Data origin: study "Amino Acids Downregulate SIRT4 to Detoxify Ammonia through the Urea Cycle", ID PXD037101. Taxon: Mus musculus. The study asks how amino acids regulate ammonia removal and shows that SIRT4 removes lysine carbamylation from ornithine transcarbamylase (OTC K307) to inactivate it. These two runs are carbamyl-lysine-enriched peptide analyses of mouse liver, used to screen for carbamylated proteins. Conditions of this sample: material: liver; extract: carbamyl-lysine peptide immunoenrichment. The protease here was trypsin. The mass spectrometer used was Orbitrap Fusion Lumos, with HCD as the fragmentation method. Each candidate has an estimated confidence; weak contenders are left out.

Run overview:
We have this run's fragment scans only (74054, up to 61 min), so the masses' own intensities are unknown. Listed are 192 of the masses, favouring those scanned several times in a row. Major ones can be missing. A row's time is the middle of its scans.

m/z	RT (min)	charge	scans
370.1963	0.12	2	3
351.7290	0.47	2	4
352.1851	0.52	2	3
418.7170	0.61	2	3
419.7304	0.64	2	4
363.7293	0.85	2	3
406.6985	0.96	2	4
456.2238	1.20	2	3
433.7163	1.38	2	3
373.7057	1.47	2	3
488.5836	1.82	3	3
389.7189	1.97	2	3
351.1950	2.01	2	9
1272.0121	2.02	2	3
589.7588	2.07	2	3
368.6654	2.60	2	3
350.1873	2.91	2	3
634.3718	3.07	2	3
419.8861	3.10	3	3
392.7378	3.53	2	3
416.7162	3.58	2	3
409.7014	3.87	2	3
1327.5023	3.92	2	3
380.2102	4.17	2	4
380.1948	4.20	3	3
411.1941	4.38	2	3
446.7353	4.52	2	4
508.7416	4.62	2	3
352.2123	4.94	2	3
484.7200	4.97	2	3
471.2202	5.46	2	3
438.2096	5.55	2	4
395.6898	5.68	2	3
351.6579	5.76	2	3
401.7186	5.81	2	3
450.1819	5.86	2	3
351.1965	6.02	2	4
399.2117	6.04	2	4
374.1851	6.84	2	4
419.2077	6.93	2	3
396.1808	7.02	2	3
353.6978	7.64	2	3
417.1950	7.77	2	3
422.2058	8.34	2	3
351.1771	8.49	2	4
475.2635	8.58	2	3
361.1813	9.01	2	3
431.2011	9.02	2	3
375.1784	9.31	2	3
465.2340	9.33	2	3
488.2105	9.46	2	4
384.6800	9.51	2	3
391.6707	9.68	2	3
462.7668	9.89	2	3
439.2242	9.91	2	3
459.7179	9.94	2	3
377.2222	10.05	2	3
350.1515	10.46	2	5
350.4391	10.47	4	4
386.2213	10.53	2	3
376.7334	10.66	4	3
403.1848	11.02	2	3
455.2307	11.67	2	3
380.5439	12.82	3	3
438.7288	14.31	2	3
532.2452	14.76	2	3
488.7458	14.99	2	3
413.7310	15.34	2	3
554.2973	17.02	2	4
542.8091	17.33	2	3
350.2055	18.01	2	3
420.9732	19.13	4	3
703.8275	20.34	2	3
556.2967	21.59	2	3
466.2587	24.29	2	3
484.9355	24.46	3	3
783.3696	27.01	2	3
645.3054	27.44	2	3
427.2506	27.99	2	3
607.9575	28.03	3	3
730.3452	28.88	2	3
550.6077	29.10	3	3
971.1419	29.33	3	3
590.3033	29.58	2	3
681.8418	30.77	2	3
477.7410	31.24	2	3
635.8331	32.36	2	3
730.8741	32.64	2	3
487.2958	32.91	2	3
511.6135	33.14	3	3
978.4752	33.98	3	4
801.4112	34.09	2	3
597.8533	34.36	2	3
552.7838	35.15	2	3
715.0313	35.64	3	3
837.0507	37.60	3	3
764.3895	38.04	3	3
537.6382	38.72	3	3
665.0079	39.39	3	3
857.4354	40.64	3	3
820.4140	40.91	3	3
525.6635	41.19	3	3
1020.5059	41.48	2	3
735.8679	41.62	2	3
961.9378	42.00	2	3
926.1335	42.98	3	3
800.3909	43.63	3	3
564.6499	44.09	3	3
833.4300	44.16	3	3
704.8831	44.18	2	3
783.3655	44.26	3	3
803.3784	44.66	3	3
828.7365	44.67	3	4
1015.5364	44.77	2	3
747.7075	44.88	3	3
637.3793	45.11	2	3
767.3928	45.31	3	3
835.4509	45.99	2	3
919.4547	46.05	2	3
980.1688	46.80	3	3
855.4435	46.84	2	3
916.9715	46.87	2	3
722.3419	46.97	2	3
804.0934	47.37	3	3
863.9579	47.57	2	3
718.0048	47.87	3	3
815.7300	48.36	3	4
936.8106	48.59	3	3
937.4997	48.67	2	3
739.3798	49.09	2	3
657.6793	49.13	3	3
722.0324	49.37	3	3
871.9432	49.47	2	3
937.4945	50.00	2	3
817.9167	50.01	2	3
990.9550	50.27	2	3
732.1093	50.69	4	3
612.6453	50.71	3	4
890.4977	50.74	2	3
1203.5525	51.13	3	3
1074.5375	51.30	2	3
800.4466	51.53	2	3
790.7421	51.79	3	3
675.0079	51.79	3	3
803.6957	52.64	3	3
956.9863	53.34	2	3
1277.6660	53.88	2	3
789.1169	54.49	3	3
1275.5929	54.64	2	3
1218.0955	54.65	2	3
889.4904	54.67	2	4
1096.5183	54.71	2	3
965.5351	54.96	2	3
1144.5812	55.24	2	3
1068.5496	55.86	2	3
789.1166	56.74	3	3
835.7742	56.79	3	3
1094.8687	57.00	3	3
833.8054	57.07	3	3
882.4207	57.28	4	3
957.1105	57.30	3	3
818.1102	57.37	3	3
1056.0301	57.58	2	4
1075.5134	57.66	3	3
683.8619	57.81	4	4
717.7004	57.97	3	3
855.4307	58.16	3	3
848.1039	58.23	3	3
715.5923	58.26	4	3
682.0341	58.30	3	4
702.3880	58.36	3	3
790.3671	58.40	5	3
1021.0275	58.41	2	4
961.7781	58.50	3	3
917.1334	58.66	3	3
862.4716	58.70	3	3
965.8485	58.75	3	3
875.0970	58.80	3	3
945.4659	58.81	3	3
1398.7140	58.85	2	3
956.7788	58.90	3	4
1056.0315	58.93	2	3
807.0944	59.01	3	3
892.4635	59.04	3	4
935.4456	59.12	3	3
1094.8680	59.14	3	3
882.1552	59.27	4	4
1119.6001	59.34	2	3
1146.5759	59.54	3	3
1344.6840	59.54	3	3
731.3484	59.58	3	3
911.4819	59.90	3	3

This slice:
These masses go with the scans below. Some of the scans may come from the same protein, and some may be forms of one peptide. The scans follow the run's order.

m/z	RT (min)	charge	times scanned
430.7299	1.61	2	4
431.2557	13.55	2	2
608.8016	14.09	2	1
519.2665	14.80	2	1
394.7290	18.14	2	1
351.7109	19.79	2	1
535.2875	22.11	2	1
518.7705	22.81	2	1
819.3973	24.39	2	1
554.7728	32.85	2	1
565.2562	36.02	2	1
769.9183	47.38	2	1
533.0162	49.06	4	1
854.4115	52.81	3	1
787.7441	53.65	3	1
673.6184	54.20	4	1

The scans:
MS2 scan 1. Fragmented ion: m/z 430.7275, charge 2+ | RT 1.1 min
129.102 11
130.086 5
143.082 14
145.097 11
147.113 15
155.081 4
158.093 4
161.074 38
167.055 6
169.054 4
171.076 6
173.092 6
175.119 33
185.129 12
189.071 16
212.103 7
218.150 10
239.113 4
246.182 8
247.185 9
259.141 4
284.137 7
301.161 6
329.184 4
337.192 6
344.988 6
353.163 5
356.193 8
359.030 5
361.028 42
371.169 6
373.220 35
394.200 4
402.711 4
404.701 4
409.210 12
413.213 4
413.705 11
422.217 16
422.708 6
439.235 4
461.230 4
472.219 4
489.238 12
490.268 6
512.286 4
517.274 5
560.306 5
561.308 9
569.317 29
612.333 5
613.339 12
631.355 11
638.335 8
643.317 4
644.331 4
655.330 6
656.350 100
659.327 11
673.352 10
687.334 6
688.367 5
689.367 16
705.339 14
Annotation: 147.113 = y1 | 218.150 = y2 | 560.306 = y6 | 688.367 = y8 | 173.092 = b2 | 643.317 = b8 | 129.102 = y1-H2O | 130.086 = y1-NH3 | 329.184 = y3-H2O | 613.339 = y7-H2O | 155.081 = b2-H2O | 212.103 = b3-H2O | 145.097 = a2 | 422.217 = p-NH3++
ID: ATGAAAAEAK
P(correct): 90%

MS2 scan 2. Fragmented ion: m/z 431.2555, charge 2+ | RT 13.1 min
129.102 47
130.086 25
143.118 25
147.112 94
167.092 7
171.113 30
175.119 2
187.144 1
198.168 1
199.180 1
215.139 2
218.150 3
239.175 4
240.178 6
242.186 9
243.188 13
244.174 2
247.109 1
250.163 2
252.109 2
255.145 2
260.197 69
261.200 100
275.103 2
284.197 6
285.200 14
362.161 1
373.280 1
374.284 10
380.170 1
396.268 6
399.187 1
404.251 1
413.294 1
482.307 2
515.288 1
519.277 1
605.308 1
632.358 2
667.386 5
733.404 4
Annotation: 147.112 = y1 | 218.150 = y2 | 404.251 = y4 | 519.277 = y5 | 632.358 = y6 | 733.404 = y7 | 129.102 = y1-H2O | 130.086 = y1-NH3
ID: KTLDSVAK
P(correct): 95%

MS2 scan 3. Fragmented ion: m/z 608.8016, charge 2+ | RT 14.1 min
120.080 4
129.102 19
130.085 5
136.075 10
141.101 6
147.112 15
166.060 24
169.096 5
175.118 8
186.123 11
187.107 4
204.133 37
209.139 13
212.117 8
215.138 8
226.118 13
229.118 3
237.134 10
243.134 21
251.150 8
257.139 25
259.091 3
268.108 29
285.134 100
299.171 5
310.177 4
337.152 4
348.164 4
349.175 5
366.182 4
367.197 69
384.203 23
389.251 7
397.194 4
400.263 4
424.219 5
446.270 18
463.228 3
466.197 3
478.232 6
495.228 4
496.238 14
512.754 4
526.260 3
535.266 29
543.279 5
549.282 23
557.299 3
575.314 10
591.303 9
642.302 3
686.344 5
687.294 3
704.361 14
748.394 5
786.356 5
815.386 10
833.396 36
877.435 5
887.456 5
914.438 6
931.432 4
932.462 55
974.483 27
Annotation: 147.112 = y1 | 204.133 = y2 | 389.251 = y3 | 446.270 = y4 | 575.314 = y5 | 704.361 = y6 | 833.396 = y7 | 932.462 = y8 | 535.266 = y9++ | 285.134 = b2 | 384.203 = b3 | 129.102 = y1-H2O | 130.085 = y1-NH3 | 186.123 = y2-H2O | 187.107 = y2-NH3 | 557.299 = y5-H2O | 686.344 = y6-H2O | 815.386 = y7-H2O | 526.260 = y9-H2O++ | 495.228 = b4-H2O | 257.139 = a2 | 209.139 = int(HV-CO) | 229.118 = int(VE) | 237.134 = int(HV) | 259.091 = int(EE) | 120.080 = F immonium
ID: FHVEEEGK[+57.0215]GK
P(correct): 75%

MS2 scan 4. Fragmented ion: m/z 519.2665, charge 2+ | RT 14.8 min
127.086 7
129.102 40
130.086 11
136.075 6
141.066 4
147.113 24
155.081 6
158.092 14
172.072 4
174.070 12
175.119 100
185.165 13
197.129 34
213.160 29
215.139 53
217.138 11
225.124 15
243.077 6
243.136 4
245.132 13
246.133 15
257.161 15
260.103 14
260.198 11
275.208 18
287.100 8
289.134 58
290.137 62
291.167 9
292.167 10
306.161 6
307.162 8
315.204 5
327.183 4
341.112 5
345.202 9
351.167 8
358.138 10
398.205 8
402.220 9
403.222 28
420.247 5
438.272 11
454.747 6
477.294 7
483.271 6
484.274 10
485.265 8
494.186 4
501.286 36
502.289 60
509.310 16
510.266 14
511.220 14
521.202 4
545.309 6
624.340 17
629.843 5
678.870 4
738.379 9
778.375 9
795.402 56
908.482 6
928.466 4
Annotation: 147.113 = y1 | 275.208 = y2 | 438.272 = y3 | 509.310 = y4 | 624.340 = y5 | 738.379 = y6 | 795.402 = y7 | 398.205 = y7++ | 908.482 = y8 | 454.747 = y8++ | 243.136 = b2 | 129.102 = y1-H2O | 130.086 = y1-NH3 | 778.375 = y7-NH3 | 225.124 = b2-H2O | 511.220 = b5-H2O | 215.139 = a2 | 510.266 = p-H2O++ | 287.100 = int(GND) | 358.138 = int(GNDA) | 136.075 = Y immonium
ID: ELGNDAYKK
P(correct): 99%

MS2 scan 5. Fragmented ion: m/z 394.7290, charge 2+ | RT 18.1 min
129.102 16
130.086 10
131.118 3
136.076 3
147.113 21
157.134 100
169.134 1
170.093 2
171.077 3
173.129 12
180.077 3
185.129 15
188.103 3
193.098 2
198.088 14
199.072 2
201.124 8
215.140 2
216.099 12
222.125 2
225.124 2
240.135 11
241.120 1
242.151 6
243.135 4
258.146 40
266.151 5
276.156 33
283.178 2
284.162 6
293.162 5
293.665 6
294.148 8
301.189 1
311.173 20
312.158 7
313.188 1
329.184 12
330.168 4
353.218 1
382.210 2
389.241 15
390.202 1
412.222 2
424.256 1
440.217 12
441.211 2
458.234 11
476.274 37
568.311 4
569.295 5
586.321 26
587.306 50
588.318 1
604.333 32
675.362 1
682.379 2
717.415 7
Annotation: 147.113 = y1 | 276.156 = y2 | 389.241 = y3 | 476.274 = y4 | 604.333 = y5 | 717.415 = y6 | 185.129 = b2 | 313.188 = b3 | 129.102 = y1-H2O | 130.086 = y1-NH3 | 258.146 = y2-H2O | 586.321 = y5-H2O | 587.306 = y5-NH3 | 293.665 = y5-H2O++ | 382.210 = b4-H2O | 157.134 = a2 | 173.129 = int(SI-CO) | 188.103 = int(QS-CO) | 198.088 = int(QS-H2O) | 201.124 = int(SI) | 215.140 = int(IE-CO) | 216.099 = int(QS) | 225.124 = int(IE-H2O) | 242.151 = int(LQ) | 243.135 = int(IE) | 311.173 = int(LQS-H2O) | 312.158 = int(SIE-H2O) | 329.184 = int(LQS) | 330.168 = int(SIE)
ID: ALQSIEK
P(correct): 99%

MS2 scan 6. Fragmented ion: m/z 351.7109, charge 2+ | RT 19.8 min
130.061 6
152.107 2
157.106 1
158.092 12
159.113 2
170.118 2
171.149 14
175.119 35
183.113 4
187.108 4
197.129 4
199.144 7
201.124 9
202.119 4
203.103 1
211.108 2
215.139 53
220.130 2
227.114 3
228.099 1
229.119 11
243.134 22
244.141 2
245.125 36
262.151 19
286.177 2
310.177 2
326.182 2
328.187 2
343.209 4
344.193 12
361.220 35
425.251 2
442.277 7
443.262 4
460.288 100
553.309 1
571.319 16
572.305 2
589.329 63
Annotation: -
ID: none found

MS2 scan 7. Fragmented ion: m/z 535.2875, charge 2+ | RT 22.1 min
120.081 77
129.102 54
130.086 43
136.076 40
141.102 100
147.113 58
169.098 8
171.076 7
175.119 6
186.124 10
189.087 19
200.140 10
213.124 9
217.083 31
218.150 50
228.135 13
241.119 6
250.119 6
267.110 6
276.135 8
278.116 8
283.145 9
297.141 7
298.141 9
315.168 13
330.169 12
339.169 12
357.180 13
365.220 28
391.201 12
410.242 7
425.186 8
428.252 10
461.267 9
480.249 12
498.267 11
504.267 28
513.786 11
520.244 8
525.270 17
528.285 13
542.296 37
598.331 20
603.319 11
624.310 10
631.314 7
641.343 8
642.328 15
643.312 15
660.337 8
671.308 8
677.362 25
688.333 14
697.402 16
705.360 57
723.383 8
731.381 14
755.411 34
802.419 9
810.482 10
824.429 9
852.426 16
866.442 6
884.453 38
Annotation: 147.113 = y1 | 218.150 = y2 | 365.220 = y3 | 528.285 = y4 | 642.328 = y5 | 755.411 = y6 | 884.453 = y7 | 315.168 = b2 | 428.252 = b3 | 542.296 = b4 | 705.360 = b5 | 852.426 = b6 | 129.102 = y1-H2O | 130.086 = y1-NH3 | 200.140 = y2-H2O | 866.442 = y7-H2O | 298.141 = b2-NH3 | 410.242 = b3-H2O | 525.270 = b4-NH3 | 688.333 = b5-NH3 | 677.362 = a5 | 824.429 = a6 | 228.135 = int(LN) | 250.119 = int(NY-CO) | 278.116 = int(NY) | 339.169 = int(ELN-H2O) | 357.180 = int(ELN) | 391.201 = int(LNY) | 425.186 = int(NYF) | 520.244 = int(ELNY) | 120.081 = F immonium | 136.076 = Y immonium
ID: K[+57.0215]ELNYFAK
P(correct): 70%
Next best: [+57.0215]-KELNYFAK - 15%
The doubt is over which residue is modified.

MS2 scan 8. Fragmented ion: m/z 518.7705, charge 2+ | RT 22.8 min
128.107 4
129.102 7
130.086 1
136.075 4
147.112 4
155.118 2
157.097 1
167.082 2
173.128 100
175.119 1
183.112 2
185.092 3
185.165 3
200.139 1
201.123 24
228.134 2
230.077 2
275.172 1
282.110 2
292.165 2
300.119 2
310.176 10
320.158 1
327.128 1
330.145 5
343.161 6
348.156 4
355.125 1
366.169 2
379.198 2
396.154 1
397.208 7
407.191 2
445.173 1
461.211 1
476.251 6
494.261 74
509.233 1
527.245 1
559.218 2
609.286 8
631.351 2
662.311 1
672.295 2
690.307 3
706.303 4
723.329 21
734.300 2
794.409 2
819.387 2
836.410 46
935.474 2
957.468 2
Annotation: 147.112 = y1 | 310.176 = y2 | 397.208 = y3 | 494.261 = y4 | 609.286 = y5 | 723.329 = y6 | 836.410 = y7 | 935.474 = y8 | 201.123 = b2 | 129.102 = y1-H2O | 130.086 = y1-NH3 | 292.165 = y2-H2O | 379.198 = y3-H2O | 476.251 = y4-H2O | 706.303 = y6-NH3 | 819.387 = y7-NH3 | 183.112 = b2-H2O | 173.128 = a2 | 157.097 = int(PS-CO) | 167.082 = int(PS-H2O) | 185.092 = int(PS) | 200.139 = int(IN-CO) | 228.134 = int(IN) | 230.077 = int(ND) | 282.110 = int(DPS-H2O) | 300.119 = int(DPS) | 327.128 = int(NDP) | 330.145 = int(PSY-H2O) | 343.161 = int(IND) | 348.156 = int(PSY) | 136.075 = Y immonium
ID: TVINDPSYK
P(correct): 99%

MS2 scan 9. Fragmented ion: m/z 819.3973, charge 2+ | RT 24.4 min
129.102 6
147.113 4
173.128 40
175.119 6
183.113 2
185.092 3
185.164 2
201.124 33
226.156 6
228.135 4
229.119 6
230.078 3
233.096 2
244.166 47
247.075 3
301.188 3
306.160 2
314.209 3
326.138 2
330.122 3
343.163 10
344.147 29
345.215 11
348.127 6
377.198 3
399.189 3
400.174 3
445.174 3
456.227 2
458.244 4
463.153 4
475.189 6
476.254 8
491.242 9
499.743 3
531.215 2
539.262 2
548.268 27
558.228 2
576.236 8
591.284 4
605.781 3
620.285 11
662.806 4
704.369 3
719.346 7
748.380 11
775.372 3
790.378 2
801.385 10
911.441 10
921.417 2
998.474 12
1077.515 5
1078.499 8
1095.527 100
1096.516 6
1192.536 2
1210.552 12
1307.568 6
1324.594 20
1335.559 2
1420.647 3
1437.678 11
Relative to scan 8, this peptide measures about 601.25 Da heavier. Recurring here: that scan's b2. Moved by the same mass: that scan's y1 to 748.380 (y6 here), y2 to 911.441 (y7 here), y3 to 998.474 (y8 here), y4 to 1095.527 (y9 here), y5 to 1210.552 (y10 here).
Annotation: 175.119 = y1 | 306.160 = y2 | 377.198 = y3 | 491.242 = y4 | 620.285 = y5 | 748.380 = y6 | 911.441 = y7 | 456.227 = y7++ | 998.474 = y8 | 499.743 = y8++ | 1095.527 = y9 | 548.268 = y9++ | 1210.552 = y10 | 605.781 = y10++ | 1324.594 = y11 | 662.806 = y11++ | 1437.678 = y12 | 719.346 = y12++ | 201.124 = b2 | 314.209 = b3 | 1077.515 = y9-H2O | 1078.499 = y9-NH3 | 539.262 = y9-H2O++ | 1192.536 = y10-H2O | 1307.568 = y11-NH3 | 1420.647 = y12-NH3 | 183.113 = b2-H2O | 173.128 = a2 | 185.092 = int(PS) | 228.135 = int(IN) | 230.078 = int(ND) | 343.163 = int(IND) | 476.254 = int(PSYK)
ID: TVINDPSYKENAMR
P(correct): 90%

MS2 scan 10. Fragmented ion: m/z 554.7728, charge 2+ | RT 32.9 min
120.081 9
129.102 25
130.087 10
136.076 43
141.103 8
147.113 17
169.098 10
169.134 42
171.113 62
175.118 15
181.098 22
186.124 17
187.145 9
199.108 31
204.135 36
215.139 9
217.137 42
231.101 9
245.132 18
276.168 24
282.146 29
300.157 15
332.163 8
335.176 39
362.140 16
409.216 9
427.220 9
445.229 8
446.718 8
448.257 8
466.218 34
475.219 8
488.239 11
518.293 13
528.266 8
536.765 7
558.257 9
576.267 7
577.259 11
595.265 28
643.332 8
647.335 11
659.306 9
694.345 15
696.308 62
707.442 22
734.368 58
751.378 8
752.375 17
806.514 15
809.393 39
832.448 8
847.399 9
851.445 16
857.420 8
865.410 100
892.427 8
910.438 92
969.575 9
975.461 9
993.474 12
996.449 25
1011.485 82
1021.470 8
Annotation: 147.113 = y1 | 204.135 = y2 | 335.176 = y3 | 466.218 = y4 | 595.265 = y5 | 696.308 = y6 | 809.393 = y7 | 910.438 = y8 | 1011.485 = y9 | 199.108 = b2 | 300.157 = b3 | 643.332 = b6 | 129.102 = y1-H2O | 130.087 = y1-NH3 | 186.124 = y2-H2O | 892.427 = y8-H2O | 446.718 = y8-H2O++ | 993.474 = y9-H2O | 181.098 = b2-H2O | 282.146 = b3-H2O | 171.113 = a2 | 187.145 = int(TL-CO) | 215.139 = int(TL) | 362.140 = int(TEM) | 445.229 = int(TLTE)
ID: PTTLTEMMGK
P(correct): 99%

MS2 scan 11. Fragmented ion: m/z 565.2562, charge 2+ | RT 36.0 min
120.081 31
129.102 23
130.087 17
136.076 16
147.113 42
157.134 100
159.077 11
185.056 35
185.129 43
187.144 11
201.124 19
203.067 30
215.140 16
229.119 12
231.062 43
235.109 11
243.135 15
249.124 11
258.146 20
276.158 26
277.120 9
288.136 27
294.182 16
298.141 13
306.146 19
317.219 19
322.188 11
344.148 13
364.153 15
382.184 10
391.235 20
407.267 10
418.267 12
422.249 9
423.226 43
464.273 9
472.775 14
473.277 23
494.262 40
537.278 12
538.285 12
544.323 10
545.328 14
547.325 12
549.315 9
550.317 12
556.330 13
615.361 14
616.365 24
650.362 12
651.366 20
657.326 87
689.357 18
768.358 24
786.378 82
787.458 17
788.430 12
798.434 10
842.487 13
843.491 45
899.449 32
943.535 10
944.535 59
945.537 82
Annotation: 147.113 = y1 | 276.158 = y2 | 423.226 = y3 | 494.262 = y4 | 657.326 = y5 | 786.378 = y6 | 899.449 = y7 | 231.062 = b2 | 344.148 = b3 | 129.102 = y1-H2O | 130.087 = y1-NH3 | 258.146 = y2-H2O | 768.358 = y6-H2O | 203.067 = a2 | 364.153 = int(EYA) | 120.081 = F immonium | 136.076 = Y immonium
ID: DDLEYAFEK
P(correct): 99%
Likely interfering peptide: ALTGGIAHLFK, charge 2, m/z 564.33; its peaks: 185.129 = b2 | 294.182 = y2 | 407.267 = y3 | 544.323 = y4 | 615.361 = y5 | 842.487 = y8 | 943.535 = y9

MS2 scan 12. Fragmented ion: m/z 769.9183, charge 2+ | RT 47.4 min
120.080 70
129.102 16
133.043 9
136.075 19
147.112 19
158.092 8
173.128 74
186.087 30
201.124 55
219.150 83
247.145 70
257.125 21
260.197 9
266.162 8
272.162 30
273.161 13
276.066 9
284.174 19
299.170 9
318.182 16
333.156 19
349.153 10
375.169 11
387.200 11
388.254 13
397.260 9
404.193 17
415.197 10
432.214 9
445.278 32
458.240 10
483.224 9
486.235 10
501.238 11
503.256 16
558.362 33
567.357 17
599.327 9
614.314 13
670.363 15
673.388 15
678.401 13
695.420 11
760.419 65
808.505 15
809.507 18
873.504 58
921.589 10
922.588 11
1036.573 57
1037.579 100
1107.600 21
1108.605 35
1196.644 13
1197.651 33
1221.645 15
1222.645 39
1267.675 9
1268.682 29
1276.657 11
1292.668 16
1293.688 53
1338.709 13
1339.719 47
Annotation: 147.112 = y1 | 284.174 = y2 | 397.260 = y3 | 567.357 = y5 | 695.420 = y6 | 808.505 = y7 | 921.589 = y8 | 1196.644 = y10 | 1267.675 = y11 | 1338.709 = y12 | 201.124 = b2 | 272.162 = b3 | 129.102 = y1-H2O | 266.162 = y2-H2O | 678.401 = y6-NH3 | 173.128 = a2 | 133.043 = C(cam) immonium | 922.588 = y8 isotope
ID: TVAAC[+57.0215]DLLQGLLHK
P(correct): 99%

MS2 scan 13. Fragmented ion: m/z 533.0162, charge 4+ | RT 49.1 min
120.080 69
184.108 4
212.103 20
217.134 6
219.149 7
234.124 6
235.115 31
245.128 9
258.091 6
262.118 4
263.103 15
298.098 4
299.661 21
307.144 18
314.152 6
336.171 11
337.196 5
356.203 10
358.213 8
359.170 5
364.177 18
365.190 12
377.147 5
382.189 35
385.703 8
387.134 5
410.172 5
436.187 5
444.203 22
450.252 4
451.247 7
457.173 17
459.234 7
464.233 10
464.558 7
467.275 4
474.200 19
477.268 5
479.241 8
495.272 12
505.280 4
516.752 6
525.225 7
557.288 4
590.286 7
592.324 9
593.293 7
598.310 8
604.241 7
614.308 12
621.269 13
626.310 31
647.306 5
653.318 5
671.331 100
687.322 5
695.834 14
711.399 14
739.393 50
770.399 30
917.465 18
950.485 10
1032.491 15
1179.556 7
Annotation: 307.144 = y2 | 444.203 = y3 | 557.288 = y4 | 614.308 = y5 | 671.331 = y6 | 336.171 = y6++ | 770.399 = y7 | 385.703 = y7++ | 917.465 = y8 | 459.234 = y8++ | 1032.491 = y9 | 516.752 = y9++ | 1179.556 = y10 | 590.286 = y10++ | 647.306 = y11++ | 695.834 = y12++ | 245.128 = b2 | 382.189 = b3 | 479.241 = b4 | 626.310 = b5 | 739.393 = b6 | 950.485 = b8 | 687.322 = y12-NH3++ | 364.177 = b3-H2O | 217.134 = a2 | 451.247 = a4 | 598.310 = a5 | 711.399 = a6 | 184.108 = int(PN-CO) | 212.103 = int(PN) | 234.124 = int(NF-CO) | 262.118 = int(NF) | 263.103 = int(FD) | 298.098 = int(HC[+57.0215]) | 358.213 = int(PFL) | 359.170 = int(PNF) | 377.147 = int(NFD) | 410.172 = int(FDF) | 474.200 = int(PNFD) | 495.272 = int(HPFL) | 592.324 = int(PHPFL) | 621.269 = int(PNFDF) | 120.080 = F immonium
ID: FPHPFLPNFDFVGGLHC[+57.0215]K
P(correct): 99%

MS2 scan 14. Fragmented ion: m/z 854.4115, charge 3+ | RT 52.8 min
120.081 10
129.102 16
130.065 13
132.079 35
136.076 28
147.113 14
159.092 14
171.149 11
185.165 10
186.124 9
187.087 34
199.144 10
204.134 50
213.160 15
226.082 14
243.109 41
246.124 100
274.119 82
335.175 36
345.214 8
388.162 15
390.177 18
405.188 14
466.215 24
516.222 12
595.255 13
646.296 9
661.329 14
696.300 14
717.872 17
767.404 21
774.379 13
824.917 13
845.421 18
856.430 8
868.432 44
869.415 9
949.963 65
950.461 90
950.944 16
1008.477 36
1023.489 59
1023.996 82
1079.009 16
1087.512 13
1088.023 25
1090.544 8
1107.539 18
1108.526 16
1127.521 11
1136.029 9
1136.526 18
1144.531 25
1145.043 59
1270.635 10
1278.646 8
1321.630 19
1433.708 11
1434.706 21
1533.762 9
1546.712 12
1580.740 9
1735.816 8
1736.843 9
Against scan 10, the neutral mass is about 1452.68 Da heavier. The peaks in common include scan 10's y1, y2, y3, y4, y5 and y6.
Annotation: 147.113 = y1 | 204.134 = y2 | 335.175 = y3 | 466.215 = y4 | 595.255 = y5 | 696.300 = y6 | 1108.526 = y10 | 1321.630 = y12 | 661.329 = y12++ | 717.872 = y13++ | 767.404 = y14++ | 824.917 = y15++ | 868.432 = y16++ | 949.963 = y17++ | 1023.489 = y18++ | 1087.512 = y19++ | 1144.531 = y20++ | 274.119 = b2 | 388.162 = b3 | 516.222 = b4 | 129.102 = y1-H2O | 186.124 = y2-H2O | 1090.544 = y10-H2O | 1079.009 = y19-NH3++ | 1136.029 = y20-NH3++ | 1735.816 = b15-NH3 | 246.124 = a2 | 185.165 = int(VL-CO) | 213.160 = int(VL) | 243.109 = int(NQ) | 390.177 = int(NQF) | 120.081 = F immonium | 136.076 = Y immonium | 159.092 = W immonium | 950.461 = y17++ isotope | 1023.996 = y18++ isotope | 1088.023 = y19++ isotope | 1136.526 = y20-NH3++ isotope | 1145.043 = y20++ isotope
ID: SWNQFYSDVLGRPTTLTEMMGK
P(correct): 99%

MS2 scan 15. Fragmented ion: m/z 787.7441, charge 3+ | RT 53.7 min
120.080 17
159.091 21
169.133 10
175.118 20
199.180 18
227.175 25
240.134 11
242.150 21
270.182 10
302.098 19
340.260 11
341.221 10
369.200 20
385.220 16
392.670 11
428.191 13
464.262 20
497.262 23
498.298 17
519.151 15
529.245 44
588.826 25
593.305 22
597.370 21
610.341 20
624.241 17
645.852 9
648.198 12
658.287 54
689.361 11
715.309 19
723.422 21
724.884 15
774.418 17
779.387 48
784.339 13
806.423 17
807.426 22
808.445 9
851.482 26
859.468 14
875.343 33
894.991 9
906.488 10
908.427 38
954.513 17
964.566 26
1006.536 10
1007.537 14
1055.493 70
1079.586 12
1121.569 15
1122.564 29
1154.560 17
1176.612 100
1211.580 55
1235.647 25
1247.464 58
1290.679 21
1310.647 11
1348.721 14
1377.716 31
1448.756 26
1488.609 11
Annotation: 175.118 = y1 | 464.262 = y4 | 593.305 = y5 | 779.387 = y6 | 908.427 = y7 | 1055.493 = y8 | 1154.560 = y9 | 1211.580 = y10 | 1310.647 = y11 | 385.220 = b3 | 498.298 = b4 | 597.370 = b5 | 954.513 = b8 | 240.134 = b2-NH3 | 120.080 = b2-H2O++ | 159.091 = W immonium
ID: AK[+57.0215]QIVWNGPVGVFEWEAFAR
P(correct): 55%
Next best: [+57.0215]-AKQIVWNGPVGVFEWEAFAR - 20%
The doubt is over which residue is modified.

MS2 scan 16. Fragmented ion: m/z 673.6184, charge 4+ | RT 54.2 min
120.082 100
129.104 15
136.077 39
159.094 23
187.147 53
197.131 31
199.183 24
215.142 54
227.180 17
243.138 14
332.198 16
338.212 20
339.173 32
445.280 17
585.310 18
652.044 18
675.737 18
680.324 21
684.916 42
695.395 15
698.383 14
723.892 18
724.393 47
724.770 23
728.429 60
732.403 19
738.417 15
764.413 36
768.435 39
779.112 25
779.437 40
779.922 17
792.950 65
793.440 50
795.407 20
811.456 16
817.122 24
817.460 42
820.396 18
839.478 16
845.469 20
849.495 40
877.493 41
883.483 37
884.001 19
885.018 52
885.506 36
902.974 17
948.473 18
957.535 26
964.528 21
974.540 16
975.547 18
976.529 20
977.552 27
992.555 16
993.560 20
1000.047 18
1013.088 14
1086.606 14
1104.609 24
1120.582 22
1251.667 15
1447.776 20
Annotation: 332.198 = y4 | 445.280 = y5 | 684.916 = y13++ | 728.429 = y14++ | 792.950 = y15++ | 849.495 = y16++ | 885.018 = y17++ | 977.552 = y18++ | 652.044 = y18+++ | 1013.088 = y19++ | 675.737 = y19+++ | 1086.606 = y20++ | 779.112 = y21+++ | 817.122 = y22+++ | 243.138 = b2 | 129.104 = y1-H2O | 339.173 = b3-H2O | 215.142 = a2 | 120.082 = F immonium | 136.077 = Y immonium | 817.460 = y22+++ isotope
ID: ELNYFAK[+57.0215]ALESPERPFLAILGGAK
P(correct): 85%

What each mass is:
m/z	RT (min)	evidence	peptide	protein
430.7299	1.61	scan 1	ATGAAAAEAK	Abcf1
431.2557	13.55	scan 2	KTLDSVAK	Lmna
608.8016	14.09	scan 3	FHVEEEGK[+57.0215]GK (uncertain)	Pgk1 (or a close relative), if the peptide is right
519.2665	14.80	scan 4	ELGNDAYKK	Stip1
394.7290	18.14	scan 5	ALQSIEK	Tmem205
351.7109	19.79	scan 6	unlabelled	-
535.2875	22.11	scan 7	K[+57.0215]ELNYFAK (site uncertain)	Pgk1
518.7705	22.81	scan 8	TVINDPSYK	Ugt2b1
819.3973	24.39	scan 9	TVINDPSYKENAMR	Ugt2b1
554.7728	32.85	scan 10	PTTLTEMMGK	Ugt2b1
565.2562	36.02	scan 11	DDLEYAFEK	Ugt2b1
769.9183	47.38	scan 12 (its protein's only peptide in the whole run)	TVAAC[+57.0215]DLLQGLLHK	Sgk2 (rests on one peptide)
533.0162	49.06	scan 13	FPHPFLPNFDFVGGLHC[+57.0215]K	Ugt2b1
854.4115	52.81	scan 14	SWNQFYSDVLGRPTTLTEMMGK	Ugt2b1
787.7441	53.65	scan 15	AK[+57.0215]QIVWNGPVGVFEWEAFAR (uncertain)	Pgk1, if the peptide is right
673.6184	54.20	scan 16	ELNYFAK[+57.0215]ALESPERPFLAILGGAK	Pgk1

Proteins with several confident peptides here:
- Scans 7 and 16: 2 peptides of Phosphoglycerate kinase 1 (Pgk1, P09411). These scans cover residues 192-216 of its 417 residues. Scans 3 and 15 may belong here too.
- Scans 8, 9, 10, 11, 13 and 14: 6 peptides of UDP-glucuronosyltransferase (Ugt2b1, Q8R084). These scans cover residues 84-92, 232-253, 267-284 and 432-445 of its 529 residues.